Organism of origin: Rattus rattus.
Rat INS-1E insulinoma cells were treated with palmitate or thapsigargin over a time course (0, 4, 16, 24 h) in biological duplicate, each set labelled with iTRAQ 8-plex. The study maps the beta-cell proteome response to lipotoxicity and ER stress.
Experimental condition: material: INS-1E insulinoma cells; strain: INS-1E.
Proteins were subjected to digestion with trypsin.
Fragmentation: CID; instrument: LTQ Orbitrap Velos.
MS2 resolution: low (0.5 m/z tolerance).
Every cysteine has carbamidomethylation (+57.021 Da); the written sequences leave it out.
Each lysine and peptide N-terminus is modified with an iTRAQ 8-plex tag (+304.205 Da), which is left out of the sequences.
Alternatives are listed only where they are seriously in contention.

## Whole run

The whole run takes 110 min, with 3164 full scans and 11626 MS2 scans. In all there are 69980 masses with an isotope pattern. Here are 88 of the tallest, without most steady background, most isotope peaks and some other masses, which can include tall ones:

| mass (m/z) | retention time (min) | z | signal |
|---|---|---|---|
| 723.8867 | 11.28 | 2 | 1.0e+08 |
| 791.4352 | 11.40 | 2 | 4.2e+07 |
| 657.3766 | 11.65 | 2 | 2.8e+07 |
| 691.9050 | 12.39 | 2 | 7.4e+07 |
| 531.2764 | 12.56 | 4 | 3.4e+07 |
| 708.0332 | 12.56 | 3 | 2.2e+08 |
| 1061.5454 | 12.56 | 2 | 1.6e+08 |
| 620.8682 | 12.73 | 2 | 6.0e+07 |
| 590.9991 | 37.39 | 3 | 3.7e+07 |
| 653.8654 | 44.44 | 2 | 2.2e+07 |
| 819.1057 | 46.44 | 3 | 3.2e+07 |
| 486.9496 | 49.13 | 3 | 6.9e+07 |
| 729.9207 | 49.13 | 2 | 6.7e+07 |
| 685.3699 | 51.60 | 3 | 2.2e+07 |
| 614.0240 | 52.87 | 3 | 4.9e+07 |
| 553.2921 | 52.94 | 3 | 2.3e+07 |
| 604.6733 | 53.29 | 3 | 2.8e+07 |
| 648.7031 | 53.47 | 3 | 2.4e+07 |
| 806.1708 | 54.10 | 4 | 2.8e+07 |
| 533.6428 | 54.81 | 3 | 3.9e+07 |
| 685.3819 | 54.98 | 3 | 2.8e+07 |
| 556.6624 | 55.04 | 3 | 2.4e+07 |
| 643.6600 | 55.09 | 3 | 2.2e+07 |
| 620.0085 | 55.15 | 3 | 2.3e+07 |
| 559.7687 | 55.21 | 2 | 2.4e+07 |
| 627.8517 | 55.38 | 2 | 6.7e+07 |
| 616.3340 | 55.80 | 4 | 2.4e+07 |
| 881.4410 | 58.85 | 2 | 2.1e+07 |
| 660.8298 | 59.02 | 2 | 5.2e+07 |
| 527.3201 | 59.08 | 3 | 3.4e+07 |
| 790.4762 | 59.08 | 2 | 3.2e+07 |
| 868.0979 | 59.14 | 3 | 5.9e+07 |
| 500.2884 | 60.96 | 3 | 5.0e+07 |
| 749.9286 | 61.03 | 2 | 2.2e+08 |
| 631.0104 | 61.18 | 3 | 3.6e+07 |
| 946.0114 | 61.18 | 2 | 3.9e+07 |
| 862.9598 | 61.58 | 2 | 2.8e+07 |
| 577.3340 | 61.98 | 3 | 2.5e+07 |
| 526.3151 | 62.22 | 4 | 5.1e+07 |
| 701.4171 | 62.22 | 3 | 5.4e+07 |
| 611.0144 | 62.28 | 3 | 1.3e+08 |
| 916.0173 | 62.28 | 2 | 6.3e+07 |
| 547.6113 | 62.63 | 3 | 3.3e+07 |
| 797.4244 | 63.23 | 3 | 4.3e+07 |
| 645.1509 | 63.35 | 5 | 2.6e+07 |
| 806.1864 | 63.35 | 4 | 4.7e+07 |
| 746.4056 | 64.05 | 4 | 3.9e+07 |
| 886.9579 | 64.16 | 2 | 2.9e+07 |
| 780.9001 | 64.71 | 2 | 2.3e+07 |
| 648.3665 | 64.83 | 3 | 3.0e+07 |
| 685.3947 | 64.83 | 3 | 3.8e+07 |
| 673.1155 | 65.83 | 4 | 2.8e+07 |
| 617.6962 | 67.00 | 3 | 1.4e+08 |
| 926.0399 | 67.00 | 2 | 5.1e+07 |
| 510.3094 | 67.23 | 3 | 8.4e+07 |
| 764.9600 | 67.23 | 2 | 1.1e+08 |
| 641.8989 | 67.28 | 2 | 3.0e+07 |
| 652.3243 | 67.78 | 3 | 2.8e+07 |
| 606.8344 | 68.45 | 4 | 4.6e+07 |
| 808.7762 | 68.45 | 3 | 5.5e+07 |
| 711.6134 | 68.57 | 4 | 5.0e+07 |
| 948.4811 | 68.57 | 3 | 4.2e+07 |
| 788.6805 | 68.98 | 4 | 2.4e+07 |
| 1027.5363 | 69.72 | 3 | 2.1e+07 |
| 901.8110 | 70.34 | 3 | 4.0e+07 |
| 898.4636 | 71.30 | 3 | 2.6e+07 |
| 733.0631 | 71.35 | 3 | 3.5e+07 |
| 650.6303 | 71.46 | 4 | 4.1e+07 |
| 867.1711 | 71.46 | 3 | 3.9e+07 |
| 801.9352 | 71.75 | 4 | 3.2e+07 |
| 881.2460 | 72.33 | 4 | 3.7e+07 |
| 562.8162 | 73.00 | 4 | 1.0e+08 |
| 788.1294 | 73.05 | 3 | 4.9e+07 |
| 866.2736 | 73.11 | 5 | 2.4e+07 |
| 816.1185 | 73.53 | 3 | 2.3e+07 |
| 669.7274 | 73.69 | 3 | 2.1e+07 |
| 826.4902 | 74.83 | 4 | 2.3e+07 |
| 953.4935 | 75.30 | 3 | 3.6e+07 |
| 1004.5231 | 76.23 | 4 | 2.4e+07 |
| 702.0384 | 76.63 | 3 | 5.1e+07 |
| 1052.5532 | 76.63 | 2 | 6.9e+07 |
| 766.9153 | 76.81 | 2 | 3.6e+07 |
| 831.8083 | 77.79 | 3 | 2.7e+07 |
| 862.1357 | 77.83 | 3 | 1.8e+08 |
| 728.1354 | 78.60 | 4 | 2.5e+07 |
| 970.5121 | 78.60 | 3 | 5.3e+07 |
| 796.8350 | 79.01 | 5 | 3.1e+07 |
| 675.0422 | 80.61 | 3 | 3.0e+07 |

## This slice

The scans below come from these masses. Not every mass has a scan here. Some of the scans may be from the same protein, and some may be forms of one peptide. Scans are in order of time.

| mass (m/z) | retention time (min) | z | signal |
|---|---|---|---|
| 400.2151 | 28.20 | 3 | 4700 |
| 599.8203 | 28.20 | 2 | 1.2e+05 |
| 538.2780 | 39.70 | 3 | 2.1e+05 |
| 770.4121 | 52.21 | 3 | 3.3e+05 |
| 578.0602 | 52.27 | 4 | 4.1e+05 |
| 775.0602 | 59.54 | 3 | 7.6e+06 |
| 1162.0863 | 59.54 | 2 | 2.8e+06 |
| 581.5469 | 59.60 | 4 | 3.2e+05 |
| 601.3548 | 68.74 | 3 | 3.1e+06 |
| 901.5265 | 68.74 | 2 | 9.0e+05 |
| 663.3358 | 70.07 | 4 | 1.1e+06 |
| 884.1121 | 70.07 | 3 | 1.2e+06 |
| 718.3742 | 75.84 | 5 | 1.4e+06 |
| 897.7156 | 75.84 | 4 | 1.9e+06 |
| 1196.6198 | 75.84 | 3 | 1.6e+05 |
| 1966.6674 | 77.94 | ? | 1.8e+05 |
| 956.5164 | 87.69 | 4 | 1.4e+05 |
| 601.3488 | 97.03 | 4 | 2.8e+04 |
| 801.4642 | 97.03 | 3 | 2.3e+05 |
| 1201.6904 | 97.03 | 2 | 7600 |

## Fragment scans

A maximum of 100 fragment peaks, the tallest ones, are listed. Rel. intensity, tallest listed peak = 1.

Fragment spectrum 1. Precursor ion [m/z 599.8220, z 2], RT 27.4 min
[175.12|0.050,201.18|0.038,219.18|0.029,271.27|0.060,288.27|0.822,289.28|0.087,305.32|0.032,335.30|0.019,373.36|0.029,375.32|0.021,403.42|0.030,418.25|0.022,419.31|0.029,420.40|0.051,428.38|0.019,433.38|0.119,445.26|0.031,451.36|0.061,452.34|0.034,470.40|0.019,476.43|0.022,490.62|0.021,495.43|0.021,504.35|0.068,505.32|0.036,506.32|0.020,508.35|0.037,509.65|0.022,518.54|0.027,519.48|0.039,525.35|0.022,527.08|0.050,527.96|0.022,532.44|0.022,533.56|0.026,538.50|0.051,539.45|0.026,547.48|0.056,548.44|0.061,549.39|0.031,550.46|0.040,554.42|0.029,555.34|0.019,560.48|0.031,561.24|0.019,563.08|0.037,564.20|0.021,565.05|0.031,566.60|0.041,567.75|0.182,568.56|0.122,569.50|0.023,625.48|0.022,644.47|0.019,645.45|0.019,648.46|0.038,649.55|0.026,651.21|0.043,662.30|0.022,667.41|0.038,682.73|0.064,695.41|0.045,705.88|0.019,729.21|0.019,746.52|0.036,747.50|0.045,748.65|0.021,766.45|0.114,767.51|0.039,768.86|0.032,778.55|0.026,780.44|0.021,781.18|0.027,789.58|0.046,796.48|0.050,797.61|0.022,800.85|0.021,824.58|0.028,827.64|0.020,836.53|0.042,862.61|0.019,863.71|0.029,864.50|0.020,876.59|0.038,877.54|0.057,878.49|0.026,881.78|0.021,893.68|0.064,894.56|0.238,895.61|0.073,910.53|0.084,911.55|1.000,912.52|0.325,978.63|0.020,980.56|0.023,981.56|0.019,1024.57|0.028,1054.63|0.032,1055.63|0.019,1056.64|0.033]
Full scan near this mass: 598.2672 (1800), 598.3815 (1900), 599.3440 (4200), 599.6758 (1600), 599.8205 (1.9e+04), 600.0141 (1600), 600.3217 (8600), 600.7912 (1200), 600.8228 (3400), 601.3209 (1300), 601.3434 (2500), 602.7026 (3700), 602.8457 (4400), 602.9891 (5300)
Matched peaks: {"175.12": "y1 +R", "288.27": "y2 +L", "403.42": "y3 +D", "695.41": "y5 +YE", "766.45": "y6 +A", "433.38": "b1 +Q", "504.35": "b2 +A", "667.41": "b3 +Y", "796.48": "b4 +E", "911.55": "b5 +D", "1024.57": "b6 +L", "271.27": "y2-17", "778.55": "b4-18", "894.56": "b5-17", "476.43": "a2", "767.51": "y6 M+1", "797.61": "b4 M+1", "895.61": "b5-17 M+1", "912.52": "b5 M+1"}
Best candidate: QAYEDLR
How sure: 90%
Alternatives: QAYEDIR, 5%

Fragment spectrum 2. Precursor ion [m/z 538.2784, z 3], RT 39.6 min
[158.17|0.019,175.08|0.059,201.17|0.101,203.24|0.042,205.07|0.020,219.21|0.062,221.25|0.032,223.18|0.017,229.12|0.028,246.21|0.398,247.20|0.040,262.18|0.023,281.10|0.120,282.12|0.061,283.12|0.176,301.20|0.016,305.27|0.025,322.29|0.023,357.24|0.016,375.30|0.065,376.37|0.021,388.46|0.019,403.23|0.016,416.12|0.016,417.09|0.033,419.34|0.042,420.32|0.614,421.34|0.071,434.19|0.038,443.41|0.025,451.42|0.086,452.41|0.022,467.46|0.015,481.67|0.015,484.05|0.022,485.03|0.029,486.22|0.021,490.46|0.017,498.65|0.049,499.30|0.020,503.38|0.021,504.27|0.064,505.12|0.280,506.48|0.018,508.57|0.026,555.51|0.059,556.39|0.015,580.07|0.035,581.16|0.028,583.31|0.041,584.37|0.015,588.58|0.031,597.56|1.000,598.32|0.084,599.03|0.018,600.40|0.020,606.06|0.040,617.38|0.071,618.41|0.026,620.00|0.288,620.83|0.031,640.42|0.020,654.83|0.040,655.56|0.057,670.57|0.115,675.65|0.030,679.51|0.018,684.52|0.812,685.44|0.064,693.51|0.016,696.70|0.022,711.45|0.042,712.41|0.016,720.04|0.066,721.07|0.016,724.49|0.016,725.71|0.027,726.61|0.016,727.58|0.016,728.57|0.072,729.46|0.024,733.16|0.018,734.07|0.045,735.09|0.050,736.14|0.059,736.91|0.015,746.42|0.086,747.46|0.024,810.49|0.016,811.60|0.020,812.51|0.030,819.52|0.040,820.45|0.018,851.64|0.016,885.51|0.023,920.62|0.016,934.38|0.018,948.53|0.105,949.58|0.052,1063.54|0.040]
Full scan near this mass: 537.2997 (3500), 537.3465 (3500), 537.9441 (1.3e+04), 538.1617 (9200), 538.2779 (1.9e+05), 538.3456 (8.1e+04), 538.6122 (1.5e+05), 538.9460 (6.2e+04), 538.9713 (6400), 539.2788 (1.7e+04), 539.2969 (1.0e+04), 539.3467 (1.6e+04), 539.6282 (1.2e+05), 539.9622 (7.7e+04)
Matched peaks: {"175.08": "y1 +R", "246.21": "y2 +A", "375.30": "y3 +E", "504.27": "y4 +E", "617.38": "y5 +L", "746.42": "y6 +E", "597.56": "y9^2 +YQR", "420.32": "b1 +D", "583.31": "b2 +Y", "711.45": "b3 +Q", "620.00": "b7^2", "684.52": "b8^2 +E", "720.04": "b9^2 +A", "229.12": "y2-17", "376.37": "y3 M+1", "421.34": "b1 M+1", "584.37": "b2 M+1", "618.41": "y5 M+1", "712.41": "b3 M+1", "747.46": "y6 M+1"}
Best candidate: DYQRELEEAR
How sure: 99%

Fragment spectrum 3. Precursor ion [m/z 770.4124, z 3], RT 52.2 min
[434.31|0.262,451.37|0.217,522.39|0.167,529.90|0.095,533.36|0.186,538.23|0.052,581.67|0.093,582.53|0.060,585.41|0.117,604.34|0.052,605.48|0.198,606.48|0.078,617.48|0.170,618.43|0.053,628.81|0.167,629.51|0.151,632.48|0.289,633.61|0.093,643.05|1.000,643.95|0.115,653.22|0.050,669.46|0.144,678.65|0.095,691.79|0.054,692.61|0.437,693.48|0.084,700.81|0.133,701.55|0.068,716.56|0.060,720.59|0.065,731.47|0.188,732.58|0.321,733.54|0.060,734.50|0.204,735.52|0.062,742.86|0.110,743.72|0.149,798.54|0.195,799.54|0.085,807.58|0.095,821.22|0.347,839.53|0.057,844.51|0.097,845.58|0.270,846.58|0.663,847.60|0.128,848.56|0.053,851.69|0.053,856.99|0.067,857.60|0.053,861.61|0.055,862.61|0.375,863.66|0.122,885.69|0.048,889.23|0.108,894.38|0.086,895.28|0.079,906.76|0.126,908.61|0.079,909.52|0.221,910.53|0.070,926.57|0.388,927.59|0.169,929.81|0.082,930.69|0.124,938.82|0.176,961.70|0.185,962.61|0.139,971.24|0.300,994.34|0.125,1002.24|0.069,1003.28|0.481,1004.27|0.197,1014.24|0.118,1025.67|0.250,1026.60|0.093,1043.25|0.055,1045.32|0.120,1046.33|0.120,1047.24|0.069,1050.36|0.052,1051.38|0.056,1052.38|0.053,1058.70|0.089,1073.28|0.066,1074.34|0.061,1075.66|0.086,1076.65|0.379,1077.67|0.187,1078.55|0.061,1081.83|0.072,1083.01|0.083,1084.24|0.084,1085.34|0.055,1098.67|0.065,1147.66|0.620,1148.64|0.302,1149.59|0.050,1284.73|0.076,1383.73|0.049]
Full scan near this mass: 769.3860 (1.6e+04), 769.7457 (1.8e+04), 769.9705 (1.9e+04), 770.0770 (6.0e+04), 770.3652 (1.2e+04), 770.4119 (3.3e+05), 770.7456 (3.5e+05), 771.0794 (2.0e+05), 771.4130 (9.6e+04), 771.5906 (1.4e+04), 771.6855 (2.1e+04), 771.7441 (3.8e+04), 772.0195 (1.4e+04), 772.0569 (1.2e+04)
Matched peaks: {"451.37": "y1 +K", "522.39": "y2 +A", "669.46": "y3 +M(+15.99)", "798.54": "y4 +E", "926.57": "y5 +Q", "1025.67": "y6 +V", "617.48": "y8^2 +AH", "732.58": "y10^2 +TE", "839.53": "y12^2 +VD", "889.23": "y13^2 +V", "938.82": "y14^2 +V", "434.31": "b1 +E", "533.36": "b2 +V", "632.48": "b3 +V", "731.47": "b4 +V", "846.58": "b5 +D", "1076.65": "b7 +TE", "1147.66": "b8 +A", "1284.73": "b9 +H", "643.05": "b9^2", "1383.73": "b10 +V", "692.61": "b10^2", "821.22": "b12^2 +QE", "908.61": "y5-18", "909.52": "y5-17", "529.90": "b7-18^2", "633.61": "b3 M+1", "799.54": "y4 M+1", "847.60": "b5 M+1", "910.53": "y5-17 M+1", "927.59": "y5 M+1", "1026.60": "y6 M+1", "1077.67": "b7 M+1", "1148.64": "b8 M+1"}
Best candidate: EVVVDTEAHVQEM(+15.99)AK
How sure: 99%

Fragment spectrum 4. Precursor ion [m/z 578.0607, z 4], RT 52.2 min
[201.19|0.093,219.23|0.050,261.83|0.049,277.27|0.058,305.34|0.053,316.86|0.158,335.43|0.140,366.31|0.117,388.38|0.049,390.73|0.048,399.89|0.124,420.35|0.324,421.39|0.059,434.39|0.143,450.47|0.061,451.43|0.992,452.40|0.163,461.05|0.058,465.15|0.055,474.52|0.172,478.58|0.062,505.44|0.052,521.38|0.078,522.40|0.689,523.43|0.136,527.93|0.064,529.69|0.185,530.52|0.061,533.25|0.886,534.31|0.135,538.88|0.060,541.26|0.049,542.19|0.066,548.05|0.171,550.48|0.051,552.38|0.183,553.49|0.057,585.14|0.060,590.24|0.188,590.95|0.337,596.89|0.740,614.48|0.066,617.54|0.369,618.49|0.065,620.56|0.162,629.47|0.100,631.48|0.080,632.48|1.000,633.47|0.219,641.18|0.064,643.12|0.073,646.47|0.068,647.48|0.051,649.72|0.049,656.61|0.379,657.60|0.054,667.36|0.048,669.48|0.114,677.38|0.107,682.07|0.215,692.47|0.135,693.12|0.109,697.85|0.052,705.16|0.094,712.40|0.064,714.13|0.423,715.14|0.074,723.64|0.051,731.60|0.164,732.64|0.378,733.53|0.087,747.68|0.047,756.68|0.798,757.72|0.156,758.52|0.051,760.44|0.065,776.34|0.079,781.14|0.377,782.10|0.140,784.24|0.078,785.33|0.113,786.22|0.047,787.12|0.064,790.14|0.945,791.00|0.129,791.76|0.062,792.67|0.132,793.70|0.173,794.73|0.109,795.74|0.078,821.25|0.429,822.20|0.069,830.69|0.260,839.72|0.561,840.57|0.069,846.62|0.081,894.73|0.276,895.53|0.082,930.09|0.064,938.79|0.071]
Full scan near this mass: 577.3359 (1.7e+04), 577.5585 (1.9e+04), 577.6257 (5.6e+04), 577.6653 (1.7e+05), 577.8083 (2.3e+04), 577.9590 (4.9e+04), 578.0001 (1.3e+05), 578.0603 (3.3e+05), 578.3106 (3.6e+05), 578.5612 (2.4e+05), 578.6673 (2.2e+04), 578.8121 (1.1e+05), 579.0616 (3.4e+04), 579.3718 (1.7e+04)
The same neutral mass as scan 3, at another charge and at about the same time. The peaks in common include that scan's b10^2, b12^2, y1, y2, y3, y8^2, y10^2 and y12^2.
Matched peaks: {"451.43": "y1 +K", "522.40": "y2 +A", "669.48": "y3 +M(+15.99)", "335.43": "y3^2", "399.89": "y4^2 +E", "617.54": "y8^2", "682.07": "y9^2 +E", "732.64": "y10^2 +T", "790.14": "y11^2 +D", "839.72": "y12^2 +V", "533.25": "b2 +EV", "632.48": "b3 +V", "731.60": "b4 +V", "846.62": "b5 +D", "692.47": "b10^2", "756.68": "b11^2 +Q", "821.25": "b12^2 +E", "894.73": "b13^2 +M(+15.99)", "614.48": "b3-18", "434.39": "b1 or y1-17", "452.40": "y1 M+1", "523.43": "y2 M+1", "534.31": "b2 M+1", "633.47": "b3 M+1"}
Best candidate: EVVVDTEAHVQEM(+15.99)AK
How sure: 99%

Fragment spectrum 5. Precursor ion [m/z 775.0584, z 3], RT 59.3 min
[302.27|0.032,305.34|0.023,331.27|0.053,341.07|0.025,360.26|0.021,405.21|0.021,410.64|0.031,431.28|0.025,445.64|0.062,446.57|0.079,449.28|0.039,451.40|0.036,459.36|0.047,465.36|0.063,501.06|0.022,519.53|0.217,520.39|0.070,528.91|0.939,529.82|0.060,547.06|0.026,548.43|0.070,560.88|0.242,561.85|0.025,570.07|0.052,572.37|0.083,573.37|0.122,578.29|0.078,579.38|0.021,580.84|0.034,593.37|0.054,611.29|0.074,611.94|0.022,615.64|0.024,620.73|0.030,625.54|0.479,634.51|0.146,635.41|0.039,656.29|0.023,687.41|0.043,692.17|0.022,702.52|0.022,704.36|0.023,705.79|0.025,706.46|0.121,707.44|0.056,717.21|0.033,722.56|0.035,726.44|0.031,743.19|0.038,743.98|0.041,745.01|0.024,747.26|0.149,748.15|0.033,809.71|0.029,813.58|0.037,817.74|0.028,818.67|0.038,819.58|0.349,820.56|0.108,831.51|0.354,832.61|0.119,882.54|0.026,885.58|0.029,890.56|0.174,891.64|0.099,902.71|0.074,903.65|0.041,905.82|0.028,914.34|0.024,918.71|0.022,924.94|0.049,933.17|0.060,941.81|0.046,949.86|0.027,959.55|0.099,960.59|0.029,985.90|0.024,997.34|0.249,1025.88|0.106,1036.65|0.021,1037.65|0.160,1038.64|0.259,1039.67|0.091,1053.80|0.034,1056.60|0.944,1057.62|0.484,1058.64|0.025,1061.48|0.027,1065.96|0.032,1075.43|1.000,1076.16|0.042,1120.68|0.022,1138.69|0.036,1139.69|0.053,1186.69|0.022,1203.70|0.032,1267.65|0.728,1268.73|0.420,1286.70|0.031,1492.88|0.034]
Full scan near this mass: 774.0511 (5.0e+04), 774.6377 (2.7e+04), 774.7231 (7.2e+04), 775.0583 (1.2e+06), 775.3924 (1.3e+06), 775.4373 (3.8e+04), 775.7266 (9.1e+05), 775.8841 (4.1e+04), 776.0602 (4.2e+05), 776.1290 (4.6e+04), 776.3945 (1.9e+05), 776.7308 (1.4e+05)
Matched peaks: {"331.27": "y3 +GVR", "459.36": "y4 +Q", "572.37": "y5 +L", "687.41": "y6 +D", "831.51": "y8 +GS", "959.55": "y10 +GA", "1056.60": "y11 +P", "528.91": "y11^2", "593.37": "y12^2 +E", "1286.70": "y13 +T", "465.36": "b1 +C", "578.29": "b2 +I", "706.46": "b4 +GA", "890.56": "b6 +IA", "1037.65": "b7 +M(+15.99)", "519.53": "b7^2", "1138.69": "b8 +T", "1267.65": "b9 +E", "634.51": "b9^2", "1492.88": "b12 +PGA", "747.26": "b12^2", "997.34": "b17^2", "1025.88": "b18^2 +G", "1075.43": "b19^2 +V", "1038.64": "y11-18", "1120.68": "b8-18", "579.38": "b2 M+1", "707.44": "b4 M+1", "832.61": "y8 M+1", "891.64": "b6 M+1", "960.59": "y10 M+1", "1039.67": "y11-18 M+1", "1057.62": "y11 M+1", "1268.73": "b9 M+1"}
Best candidate: CIGAIAM(+15.99)TEPGAGSDLQGVR
How sure: 99%

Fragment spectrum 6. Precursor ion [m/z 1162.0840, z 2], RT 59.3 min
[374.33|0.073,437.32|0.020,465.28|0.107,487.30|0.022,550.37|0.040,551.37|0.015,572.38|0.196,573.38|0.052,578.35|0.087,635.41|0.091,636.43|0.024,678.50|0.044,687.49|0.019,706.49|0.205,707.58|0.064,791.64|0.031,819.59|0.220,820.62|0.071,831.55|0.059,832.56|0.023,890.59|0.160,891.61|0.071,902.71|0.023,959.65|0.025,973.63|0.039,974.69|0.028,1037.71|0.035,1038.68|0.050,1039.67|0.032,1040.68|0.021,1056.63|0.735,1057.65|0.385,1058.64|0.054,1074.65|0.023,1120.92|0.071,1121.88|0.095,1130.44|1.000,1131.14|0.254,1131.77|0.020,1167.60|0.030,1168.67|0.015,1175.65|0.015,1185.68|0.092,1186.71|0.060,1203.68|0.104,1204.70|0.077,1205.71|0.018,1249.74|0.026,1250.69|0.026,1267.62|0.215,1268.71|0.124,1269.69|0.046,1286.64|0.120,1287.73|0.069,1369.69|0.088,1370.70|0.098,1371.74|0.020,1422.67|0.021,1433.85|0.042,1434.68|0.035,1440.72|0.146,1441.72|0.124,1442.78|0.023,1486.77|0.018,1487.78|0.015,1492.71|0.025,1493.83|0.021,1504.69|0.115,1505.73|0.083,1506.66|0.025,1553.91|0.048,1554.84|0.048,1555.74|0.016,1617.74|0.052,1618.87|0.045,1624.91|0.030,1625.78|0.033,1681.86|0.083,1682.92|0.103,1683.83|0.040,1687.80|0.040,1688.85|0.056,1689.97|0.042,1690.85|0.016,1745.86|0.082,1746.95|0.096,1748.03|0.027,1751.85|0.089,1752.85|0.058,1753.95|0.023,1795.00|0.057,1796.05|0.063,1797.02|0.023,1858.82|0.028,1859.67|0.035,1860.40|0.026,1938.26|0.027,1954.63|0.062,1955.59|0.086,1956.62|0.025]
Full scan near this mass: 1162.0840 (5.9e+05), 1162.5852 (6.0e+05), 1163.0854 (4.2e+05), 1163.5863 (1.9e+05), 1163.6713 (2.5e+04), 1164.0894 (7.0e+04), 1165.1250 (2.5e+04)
The same neutral mass as scan 5, at another charge and at about the same time. Recurring here: scan 5's b9, b12, y5, y6, y8, y10, y11 and y13.
Matched peaks: {"572.38": "y5", "687.49": "y6 +D", "831.55": "y8 +GS", "959.65": "y10 +GA", "1056.63": "y11 +P", "1185.68": "y12 +E", "1286.64": "y13 +T", "1433.85": "y14 +M(+15.99)", "1504.69": "y15 +A", "1617.74": "y16 +I", "1688.85": "y17 +A", "1745.86": "y18 +G", "465.28": "b1 +C", "578.35": "b2 +I", "635.41": "b3 +G", "706.49": "b4 +A", "819.59": "b5 +I", "890.59": "b6 +A", "1037.71": "b7 +M(+15.99)", "1267.62": "b9 +TE", "1492.71": "b12 +PGA", "1751.85": "b15 +GSD", "1167.60": "y12-18", "1486.77": "y15-18", "1249.74": "b9-18", "1250.69": "b9-17", "437.32": "a1", "550.37": "a2", "678.50": "a4", "791.64": "a5", "573.38": "y5 M+1", "636.43": "b3 M+1", "707.58": "b4 M+1", "820.62": "b5 M+1", "832.56": "y8 M+1", "891.61": "b6 M+1", "1057.65": "y11 M+1", "1186.71": "y12 M+1", "1287.73": "y13 M+1", "1434.68": "y14 M+1", "1493.83": "b12 M+1", "1505.73": "y15 M+1", "1689.97": "y17 M+1", "1746.95": "y18 M+1", "1752.85": "b15 M+1"}
Best candidate: CIGAIAM(+15.99)TEPGAGSDLQGVR
How sure: 99%

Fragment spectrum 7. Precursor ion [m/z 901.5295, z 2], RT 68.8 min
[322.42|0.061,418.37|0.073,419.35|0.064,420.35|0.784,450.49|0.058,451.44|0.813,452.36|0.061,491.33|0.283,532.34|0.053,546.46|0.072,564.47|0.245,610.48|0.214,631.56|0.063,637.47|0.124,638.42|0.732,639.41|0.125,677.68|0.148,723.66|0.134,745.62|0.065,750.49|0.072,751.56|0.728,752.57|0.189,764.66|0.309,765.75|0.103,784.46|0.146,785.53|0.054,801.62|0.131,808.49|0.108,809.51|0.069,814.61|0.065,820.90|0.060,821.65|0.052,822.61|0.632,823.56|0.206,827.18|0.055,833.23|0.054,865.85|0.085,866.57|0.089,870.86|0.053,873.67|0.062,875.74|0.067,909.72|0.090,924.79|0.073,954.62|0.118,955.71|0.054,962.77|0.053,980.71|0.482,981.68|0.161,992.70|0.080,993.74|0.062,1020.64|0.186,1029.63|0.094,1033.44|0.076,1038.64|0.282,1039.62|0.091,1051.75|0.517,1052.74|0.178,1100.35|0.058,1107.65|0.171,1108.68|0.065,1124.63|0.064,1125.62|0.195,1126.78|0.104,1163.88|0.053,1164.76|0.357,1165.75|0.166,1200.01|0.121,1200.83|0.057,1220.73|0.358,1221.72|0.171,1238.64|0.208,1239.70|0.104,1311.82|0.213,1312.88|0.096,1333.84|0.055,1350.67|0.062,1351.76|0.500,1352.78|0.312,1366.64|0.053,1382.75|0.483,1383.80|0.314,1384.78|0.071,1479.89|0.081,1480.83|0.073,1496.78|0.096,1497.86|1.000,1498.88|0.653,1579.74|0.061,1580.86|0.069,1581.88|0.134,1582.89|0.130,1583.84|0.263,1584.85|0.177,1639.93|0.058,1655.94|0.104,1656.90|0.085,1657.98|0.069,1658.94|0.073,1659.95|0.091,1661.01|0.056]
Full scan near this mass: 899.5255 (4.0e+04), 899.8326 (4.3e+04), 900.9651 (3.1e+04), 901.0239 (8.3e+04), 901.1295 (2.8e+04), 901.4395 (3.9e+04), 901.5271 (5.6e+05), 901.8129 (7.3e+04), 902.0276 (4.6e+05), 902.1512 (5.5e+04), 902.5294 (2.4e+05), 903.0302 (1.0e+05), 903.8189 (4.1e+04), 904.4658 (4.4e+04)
Matched peaks: {"451.44": "y1 +K", "564.47": "y2 +I", "677.68": "y3 +L", "764.66": "y4 +S", "980.71": "y6 +SE", "1051.75": "y7 +A", "1164.76": "y8 +L", "1311.82": "y9 +F", "1382.75": "y10 +A", "420.35": "b1 +D", "491.33": "b2 +A", "638.42": "b3 +F", "751.56": "b4 +L", "822.61": "b5 +A", "1038.64": "b7 +SE", "1125.62": "b8 +S", "1238.64": "b9 +L", "1351.76": "b10 +I", "546.46": "y2-18", "875.74": "y5-18", "962.77": "y6-18", "1020.64": "b7-18", "1107.65": "b8-18", "1220.73": "b9-18", "1333.84": "b10-18", "610.48": "a3", "452.36": "y1 M+1", "639.41": "b3 M+1", "752.57": "b4 M+1", "765.75": "y4 M+1", "823.56": "b5 M+1", "981.68": "y6 M+1", "1039.62": "b7 M+1", "1052.74": "y7 M+1", "1108.68": "b8-18 M+1", "1126.78": "b8 M+1", "1165.75": "y8 M+1", "1221.72": "b9-18 M+1", "1239.70": "b9 M+1", "1312.88": "y9 M+1", "1352.78": "b10 M+1", "1383.80": "y10 M+1"}
Best candidate: DAFLASESLIK
How sure: 99%

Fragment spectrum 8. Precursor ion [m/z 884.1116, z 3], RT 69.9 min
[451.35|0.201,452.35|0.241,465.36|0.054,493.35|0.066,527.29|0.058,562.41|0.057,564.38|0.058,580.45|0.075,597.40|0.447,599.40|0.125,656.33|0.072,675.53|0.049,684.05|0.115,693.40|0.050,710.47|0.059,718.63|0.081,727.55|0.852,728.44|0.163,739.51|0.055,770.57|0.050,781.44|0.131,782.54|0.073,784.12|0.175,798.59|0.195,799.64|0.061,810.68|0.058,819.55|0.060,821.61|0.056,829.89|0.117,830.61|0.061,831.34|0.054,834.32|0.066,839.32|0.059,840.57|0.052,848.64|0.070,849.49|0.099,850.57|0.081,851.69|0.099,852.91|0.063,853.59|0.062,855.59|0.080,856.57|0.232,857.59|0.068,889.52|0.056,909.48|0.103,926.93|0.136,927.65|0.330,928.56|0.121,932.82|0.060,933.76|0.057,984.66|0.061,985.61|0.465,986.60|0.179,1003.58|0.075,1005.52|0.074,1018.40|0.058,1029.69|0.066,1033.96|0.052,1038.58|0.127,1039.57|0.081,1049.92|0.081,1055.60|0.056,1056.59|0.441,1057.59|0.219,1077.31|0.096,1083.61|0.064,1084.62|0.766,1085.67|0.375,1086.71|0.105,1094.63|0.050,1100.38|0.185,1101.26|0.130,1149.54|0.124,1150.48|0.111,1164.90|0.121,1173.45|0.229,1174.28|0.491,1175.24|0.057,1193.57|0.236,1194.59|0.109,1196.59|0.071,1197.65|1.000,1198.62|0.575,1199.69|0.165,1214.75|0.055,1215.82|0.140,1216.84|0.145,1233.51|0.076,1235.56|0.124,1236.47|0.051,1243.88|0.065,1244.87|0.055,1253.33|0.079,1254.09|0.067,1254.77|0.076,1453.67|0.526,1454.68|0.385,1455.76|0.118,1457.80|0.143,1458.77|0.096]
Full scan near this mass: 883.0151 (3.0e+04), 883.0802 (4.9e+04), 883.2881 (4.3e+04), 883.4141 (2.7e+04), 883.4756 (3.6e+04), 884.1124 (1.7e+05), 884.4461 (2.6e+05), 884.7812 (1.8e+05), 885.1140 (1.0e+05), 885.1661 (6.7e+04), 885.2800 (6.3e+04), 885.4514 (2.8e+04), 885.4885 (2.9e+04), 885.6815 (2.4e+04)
Matched peaks: {"451.35": "y1 +K", "580.45": "y2 +E", "798.59": "y3 +W(+31.99)", "927.65": "y4 +E", "1056.59": "y5 +E", "1193.57": "y6 +H", "597.40": "y6^2", "1453.67": "y8 +PY", "784.12": "y9^2 +I", "452.35": "b1 +F", "856.57": "b4 +FQE", "985.61": "b5 +E", "1084.62": "b6 +V", "1197.65": "b7 +I", "1457.80": "b9 +PY", "926.93": "b12^2 +HEE", "562.41": "y2-18", "781.44": "y3-17", "909.48": "y4-18", "1038.58": "y5-18", "718.63": "y8-18^2", "710.47": "b3-17", "599.40": "b2 or b7^2", "727.55": "b3 or y8^2", "1100.38": "y14^2 or b14^2", "782.54": "y3-17 M+1", "799.64": "y3 M+1", "857.59": "b4 M+1", "928.56": "y4 M+1", "986.60": "b5 M+1", "1039.57": "y5-18 M+1", "1057.59": "y5 M+1", "1085.67": "b6 M+1", "1194.59": "y6 M+1", "1198.62": "b7 M+1", "1454.68": "y8 M+1", "1458.77": "b9 M+1"}
Best candidate: FFQEEVIPYHEEW(+31.99)EK
How sure: 90%

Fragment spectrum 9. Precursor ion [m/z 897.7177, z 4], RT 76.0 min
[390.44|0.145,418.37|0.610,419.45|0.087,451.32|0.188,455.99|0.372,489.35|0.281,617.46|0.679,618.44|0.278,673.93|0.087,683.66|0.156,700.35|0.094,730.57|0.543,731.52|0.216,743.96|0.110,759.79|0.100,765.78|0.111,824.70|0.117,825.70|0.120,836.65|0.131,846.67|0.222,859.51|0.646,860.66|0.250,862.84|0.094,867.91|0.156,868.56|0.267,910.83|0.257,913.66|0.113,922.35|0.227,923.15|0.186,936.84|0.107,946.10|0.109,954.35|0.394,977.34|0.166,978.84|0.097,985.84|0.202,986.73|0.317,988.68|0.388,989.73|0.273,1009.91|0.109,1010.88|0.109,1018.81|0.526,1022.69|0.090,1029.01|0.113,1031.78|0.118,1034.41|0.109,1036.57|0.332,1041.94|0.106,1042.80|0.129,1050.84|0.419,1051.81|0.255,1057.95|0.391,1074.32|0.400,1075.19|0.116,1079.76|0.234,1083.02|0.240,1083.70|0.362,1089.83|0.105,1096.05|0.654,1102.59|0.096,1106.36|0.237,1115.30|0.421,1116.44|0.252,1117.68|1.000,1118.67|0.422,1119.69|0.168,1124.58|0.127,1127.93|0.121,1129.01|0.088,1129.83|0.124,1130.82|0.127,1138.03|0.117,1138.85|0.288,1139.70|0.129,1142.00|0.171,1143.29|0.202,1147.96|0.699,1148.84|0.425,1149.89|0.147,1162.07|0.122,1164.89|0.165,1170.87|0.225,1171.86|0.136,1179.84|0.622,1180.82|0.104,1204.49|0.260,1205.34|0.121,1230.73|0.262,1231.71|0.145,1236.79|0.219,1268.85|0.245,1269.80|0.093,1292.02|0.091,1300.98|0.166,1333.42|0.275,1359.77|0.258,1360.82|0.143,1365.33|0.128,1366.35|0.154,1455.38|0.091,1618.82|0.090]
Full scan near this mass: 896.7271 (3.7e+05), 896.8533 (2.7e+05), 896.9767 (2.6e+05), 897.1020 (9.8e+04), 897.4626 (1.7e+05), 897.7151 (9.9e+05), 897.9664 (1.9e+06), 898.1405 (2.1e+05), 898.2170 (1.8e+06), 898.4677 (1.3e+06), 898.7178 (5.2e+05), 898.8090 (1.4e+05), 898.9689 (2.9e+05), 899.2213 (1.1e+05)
Matched peaks: {"451.32": "y1 +K", "455.99": "y4^2 +RFR", "1139.70": "y6 +ND", "683.66": "y8^2 +LL", "922.35": "y12^2", "1050.84": "y14^2 +EQ", "1115.30": "y15^2 +E", "1179.84": "y16^2 +E", "1300.98": "y18^2 +EL", "1365.33": "y19^2 +E", "1057.95": "y23^3", "418.37": "b1 +I", "489.35": "b2 +A", "617.46": "b3 +Q", "730.57": "b4 +L", "859.51": "b5 +E", "988.68": "b6 +E", "1117.68": "b7 +E", "1230.73": "b8 +L", "1359.77": "b9 +E", "390.44": "a1", "419.45": "b1 M+1", "618.44": "b3 M+1", "731.52": "b4 M+1", "860.66": "b5 M+1", "989.73": "b6 M+1", "1118.67": "b7 M+1", "1231.71": "b8 M+1", "1360.82": "b9 M+1"}
Best candidate: IAQLEEELEEEQSNM(+15.99)ELLNDRFRK
How sure: 99%

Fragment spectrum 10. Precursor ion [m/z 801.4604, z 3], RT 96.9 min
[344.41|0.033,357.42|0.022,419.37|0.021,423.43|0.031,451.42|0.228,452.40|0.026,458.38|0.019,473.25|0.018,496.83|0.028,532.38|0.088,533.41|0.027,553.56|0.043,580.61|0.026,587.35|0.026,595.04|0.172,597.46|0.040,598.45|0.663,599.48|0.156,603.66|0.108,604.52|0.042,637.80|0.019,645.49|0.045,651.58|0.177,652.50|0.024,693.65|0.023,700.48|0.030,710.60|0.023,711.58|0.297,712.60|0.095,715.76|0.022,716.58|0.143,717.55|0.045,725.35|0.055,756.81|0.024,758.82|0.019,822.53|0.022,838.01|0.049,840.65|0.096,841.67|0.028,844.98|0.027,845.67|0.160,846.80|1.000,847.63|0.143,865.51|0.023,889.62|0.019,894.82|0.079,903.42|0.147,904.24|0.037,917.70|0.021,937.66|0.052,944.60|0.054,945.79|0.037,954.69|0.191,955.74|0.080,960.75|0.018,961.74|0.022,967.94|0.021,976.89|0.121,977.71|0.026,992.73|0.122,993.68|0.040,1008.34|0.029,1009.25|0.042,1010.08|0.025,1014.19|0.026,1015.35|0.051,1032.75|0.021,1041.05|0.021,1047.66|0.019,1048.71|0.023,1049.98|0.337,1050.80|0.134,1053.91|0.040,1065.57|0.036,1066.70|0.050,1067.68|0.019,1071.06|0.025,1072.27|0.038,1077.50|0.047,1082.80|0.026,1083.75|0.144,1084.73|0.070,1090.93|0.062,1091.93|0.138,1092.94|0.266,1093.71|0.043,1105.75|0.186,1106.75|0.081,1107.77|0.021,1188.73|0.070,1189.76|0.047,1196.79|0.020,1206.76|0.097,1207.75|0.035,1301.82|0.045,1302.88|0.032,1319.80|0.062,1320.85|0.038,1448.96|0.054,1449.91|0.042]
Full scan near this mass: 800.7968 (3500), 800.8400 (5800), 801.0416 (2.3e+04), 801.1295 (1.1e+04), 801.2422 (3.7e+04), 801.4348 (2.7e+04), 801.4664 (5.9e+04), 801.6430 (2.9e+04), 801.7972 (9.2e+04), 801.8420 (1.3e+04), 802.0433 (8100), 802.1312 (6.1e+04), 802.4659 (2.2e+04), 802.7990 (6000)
Matched peaks: {"451.42": "y1 +K", "598.45": "y2 +F", "711.58": "y3 +I", "840.65": "y4 +E", "954.69": "y5 +N", "1083.75": "y6 +E", "1196.79": "y7 +L", "419.37": "b1 +N", "532.38": "b2 +I", "716.58": "b4 +AI", "845.67": "b5 +E", "1105.75": "b7 +FL", "1206.76": "b8 +T", "1448.96": "b10 +LE", "846.80": "b12^2 +NE", "903.42": "b13^2 +I", "976.89": "b14^2 +F", "937.66": "y5-17", "1066.70": "y6-17", "595.04": "b8-18^2", "651.58": "b9-18^2", "992.73": "b6 or y14^2", "452.40": "y1 M+1", "533.41": "b2 M+1", "599.48": "y2 M+1", "712.60": "y3 M+1", "717.55": "b4 M+1", "841.67": "y4 M+1", "955.74": "y5 M+1", "1067.68": "y6-17 M+1", "1084.73": "y6 M+1", "1106.75": "b7 M+1", "1207.75": "b8 M+1", "1449.91": "b10 M+1"}
Best candidate: NIAIEFLTLENEIFK
How sure: 99%

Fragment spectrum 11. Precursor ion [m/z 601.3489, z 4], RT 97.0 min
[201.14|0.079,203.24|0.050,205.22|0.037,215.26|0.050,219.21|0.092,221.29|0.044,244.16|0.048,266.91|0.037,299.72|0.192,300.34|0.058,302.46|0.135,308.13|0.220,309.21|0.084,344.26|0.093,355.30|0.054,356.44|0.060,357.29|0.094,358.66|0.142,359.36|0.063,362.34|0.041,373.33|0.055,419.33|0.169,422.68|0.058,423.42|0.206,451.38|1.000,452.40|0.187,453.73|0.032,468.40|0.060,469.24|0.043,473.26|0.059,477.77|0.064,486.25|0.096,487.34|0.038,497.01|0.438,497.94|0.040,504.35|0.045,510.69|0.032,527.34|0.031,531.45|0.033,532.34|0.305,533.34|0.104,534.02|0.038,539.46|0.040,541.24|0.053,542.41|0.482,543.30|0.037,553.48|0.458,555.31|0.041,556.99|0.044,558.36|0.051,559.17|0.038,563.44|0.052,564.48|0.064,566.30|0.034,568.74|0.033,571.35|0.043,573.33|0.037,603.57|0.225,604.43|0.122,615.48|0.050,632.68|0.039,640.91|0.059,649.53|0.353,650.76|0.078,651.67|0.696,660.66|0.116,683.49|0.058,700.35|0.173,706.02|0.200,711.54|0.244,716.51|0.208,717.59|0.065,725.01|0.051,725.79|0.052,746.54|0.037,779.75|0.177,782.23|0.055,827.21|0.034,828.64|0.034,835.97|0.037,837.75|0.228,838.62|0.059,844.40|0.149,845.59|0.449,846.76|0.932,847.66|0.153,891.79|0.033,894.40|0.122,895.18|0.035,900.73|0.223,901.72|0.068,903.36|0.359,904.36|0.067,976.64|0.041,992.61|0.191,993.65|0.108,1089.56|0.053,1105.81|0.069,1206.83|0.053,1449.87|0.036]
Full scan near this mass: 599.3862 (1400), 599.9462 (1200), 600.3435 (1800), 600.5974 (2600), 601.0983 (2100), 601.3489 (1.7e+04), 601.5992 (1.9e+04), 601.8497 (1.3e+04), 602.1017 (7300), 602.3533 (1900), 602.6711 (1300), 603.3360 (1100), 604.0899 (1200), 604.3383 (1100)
The same neutral mass as scan 10, in a different charge state and at about the same time. Recurring here: that scan's b5, b7, b8, b12^2, b13^2, b14^2, y1 and y3.
Matched peaks: {"451.38": "y1 +K", "299.72": "y2^2 +F", "711.54": "y3 +I", "542.41": "y6^2 +ENE", "649.53": "y8^2 +TL", "706.02": "y9^2 +L", "779.75": "y10^2 +F", "844.40": "y11^2 +E", "900.73": "y12^2 +I", "419.33": "b1 +N", "532.34": "b2 +I", "603.57": "b3 +A", "302.46": "b3^2", "716.51": "b4 +I", "845.59": "b5 +E", "423.42": "b5^2", "497.01": "b6^2 +F", "1105.81": "b7 +L", "553.48": "b7^2", "1206.83": "b8 +T", "660.66": "b9^2 +L", "725.01": "b10^2 +E", "846.76": "b12^2 +NE", "903.36": "b13^2 +I", "976.64": "b14^2 +F", "651.67": "b9-18^2", "837.75": "b12-18^2", "504.35": "a2", "992.61": "b6 or y14^2", "452.40": "y1 M+1", "533.34": "b2 M+1", "717.59": "b4 M+1"}
Best candidate: NIAIEFLTLENEIFK
How sure: 99%

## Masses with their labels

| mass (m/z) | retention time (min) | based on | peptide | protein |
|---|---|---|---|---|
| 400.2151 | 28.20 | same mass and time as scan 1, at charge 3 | QAYEDLR | Smc4 |
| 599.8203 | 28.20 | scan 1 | QAYEDLR | Smc4 |
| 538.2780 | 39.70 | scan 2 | DYQRELEEAR | Myh10 |
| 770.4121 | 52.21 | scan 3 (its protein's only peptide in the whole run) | EVVVDTEAHVQEM(+15.99)AK | Fam185a (rests on one peptide) |
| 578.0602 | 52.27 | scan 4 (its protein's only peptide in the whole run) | EVVVDTEAHVQEM(+15.99)AK | Fam185a (rests on one peptide) |
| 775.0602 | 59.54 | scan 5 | CIGAIAM(+15.99)TEPGAGSDLQGVR | Acadl |
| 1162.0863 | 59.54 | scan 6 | CIGAIAM(+15.99)TEPGAGSDLQGVR | Acadl |
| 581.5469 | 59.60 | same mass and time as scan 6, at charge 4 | CIGAIAM(+15.99)TEPGAGSDLQGVR | Acadl |
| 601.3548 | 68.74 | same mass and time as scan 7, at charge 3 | DAFLASESLIK | Rpl10a |
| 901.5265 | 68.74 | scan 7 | DAFLASESLIK | Rpl10a |
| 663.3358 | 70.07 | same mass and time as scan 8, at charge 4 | FFQEEVIPYHEEW(+31.99)EK | Acadl |
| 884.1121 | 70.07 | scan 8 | FFQEEVIPYHEEW(+31.99)EK | Acadl |
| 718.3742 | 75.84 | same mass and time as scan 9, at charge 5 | IAQLEEELEEEQSNM(+15.99)ELLNDRFRK | Myh10 |
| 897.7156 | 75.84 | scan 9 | IAQLEEELEEEQSNM(+15.99)ELLNDRFRK | Myh10 |
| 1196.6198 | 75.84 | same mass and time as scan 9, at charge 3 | IAQLEEELEEEQSNM(+15.99)ELLNDRFRK | Myh10 |
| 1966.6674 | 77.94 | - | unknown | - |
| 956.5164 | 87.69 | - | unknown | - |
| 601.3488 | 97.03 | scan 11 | NIAIEFLTLENEIFK | Smc4 |
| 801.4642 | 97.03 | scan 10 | NIAIEFLTLENEIFK | Smc4 |
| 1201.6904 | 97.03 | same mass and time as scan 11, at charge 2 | NIAIEFLTLENEIFK | Smc4 |

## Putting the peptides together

- Scans 1, 10 and 11: 2 peptides of Structural maintenance of chromosomes protein (Smc4, A0A8I5ZMN6, Rattus norvegicus). These scans cover residues 301-315 and 1120-1126 of its 1286 residues.
- Scans 2 and 9: 2 peptides of Myosin-10 (Myh10, Q9JLT0, Rattus norvegicus). These scans cover residues 1656-1665 and 1738-1761 of its 1976 residues.
- Scans 5, 6 and 8: 2 peptides of Long-chain specific acyl-CoA dehydrogenase, mitochondrial (Acadl, P15650, Rattus norvegicus). These scans cover residues 67-81 and 166-185 of its 430 residues.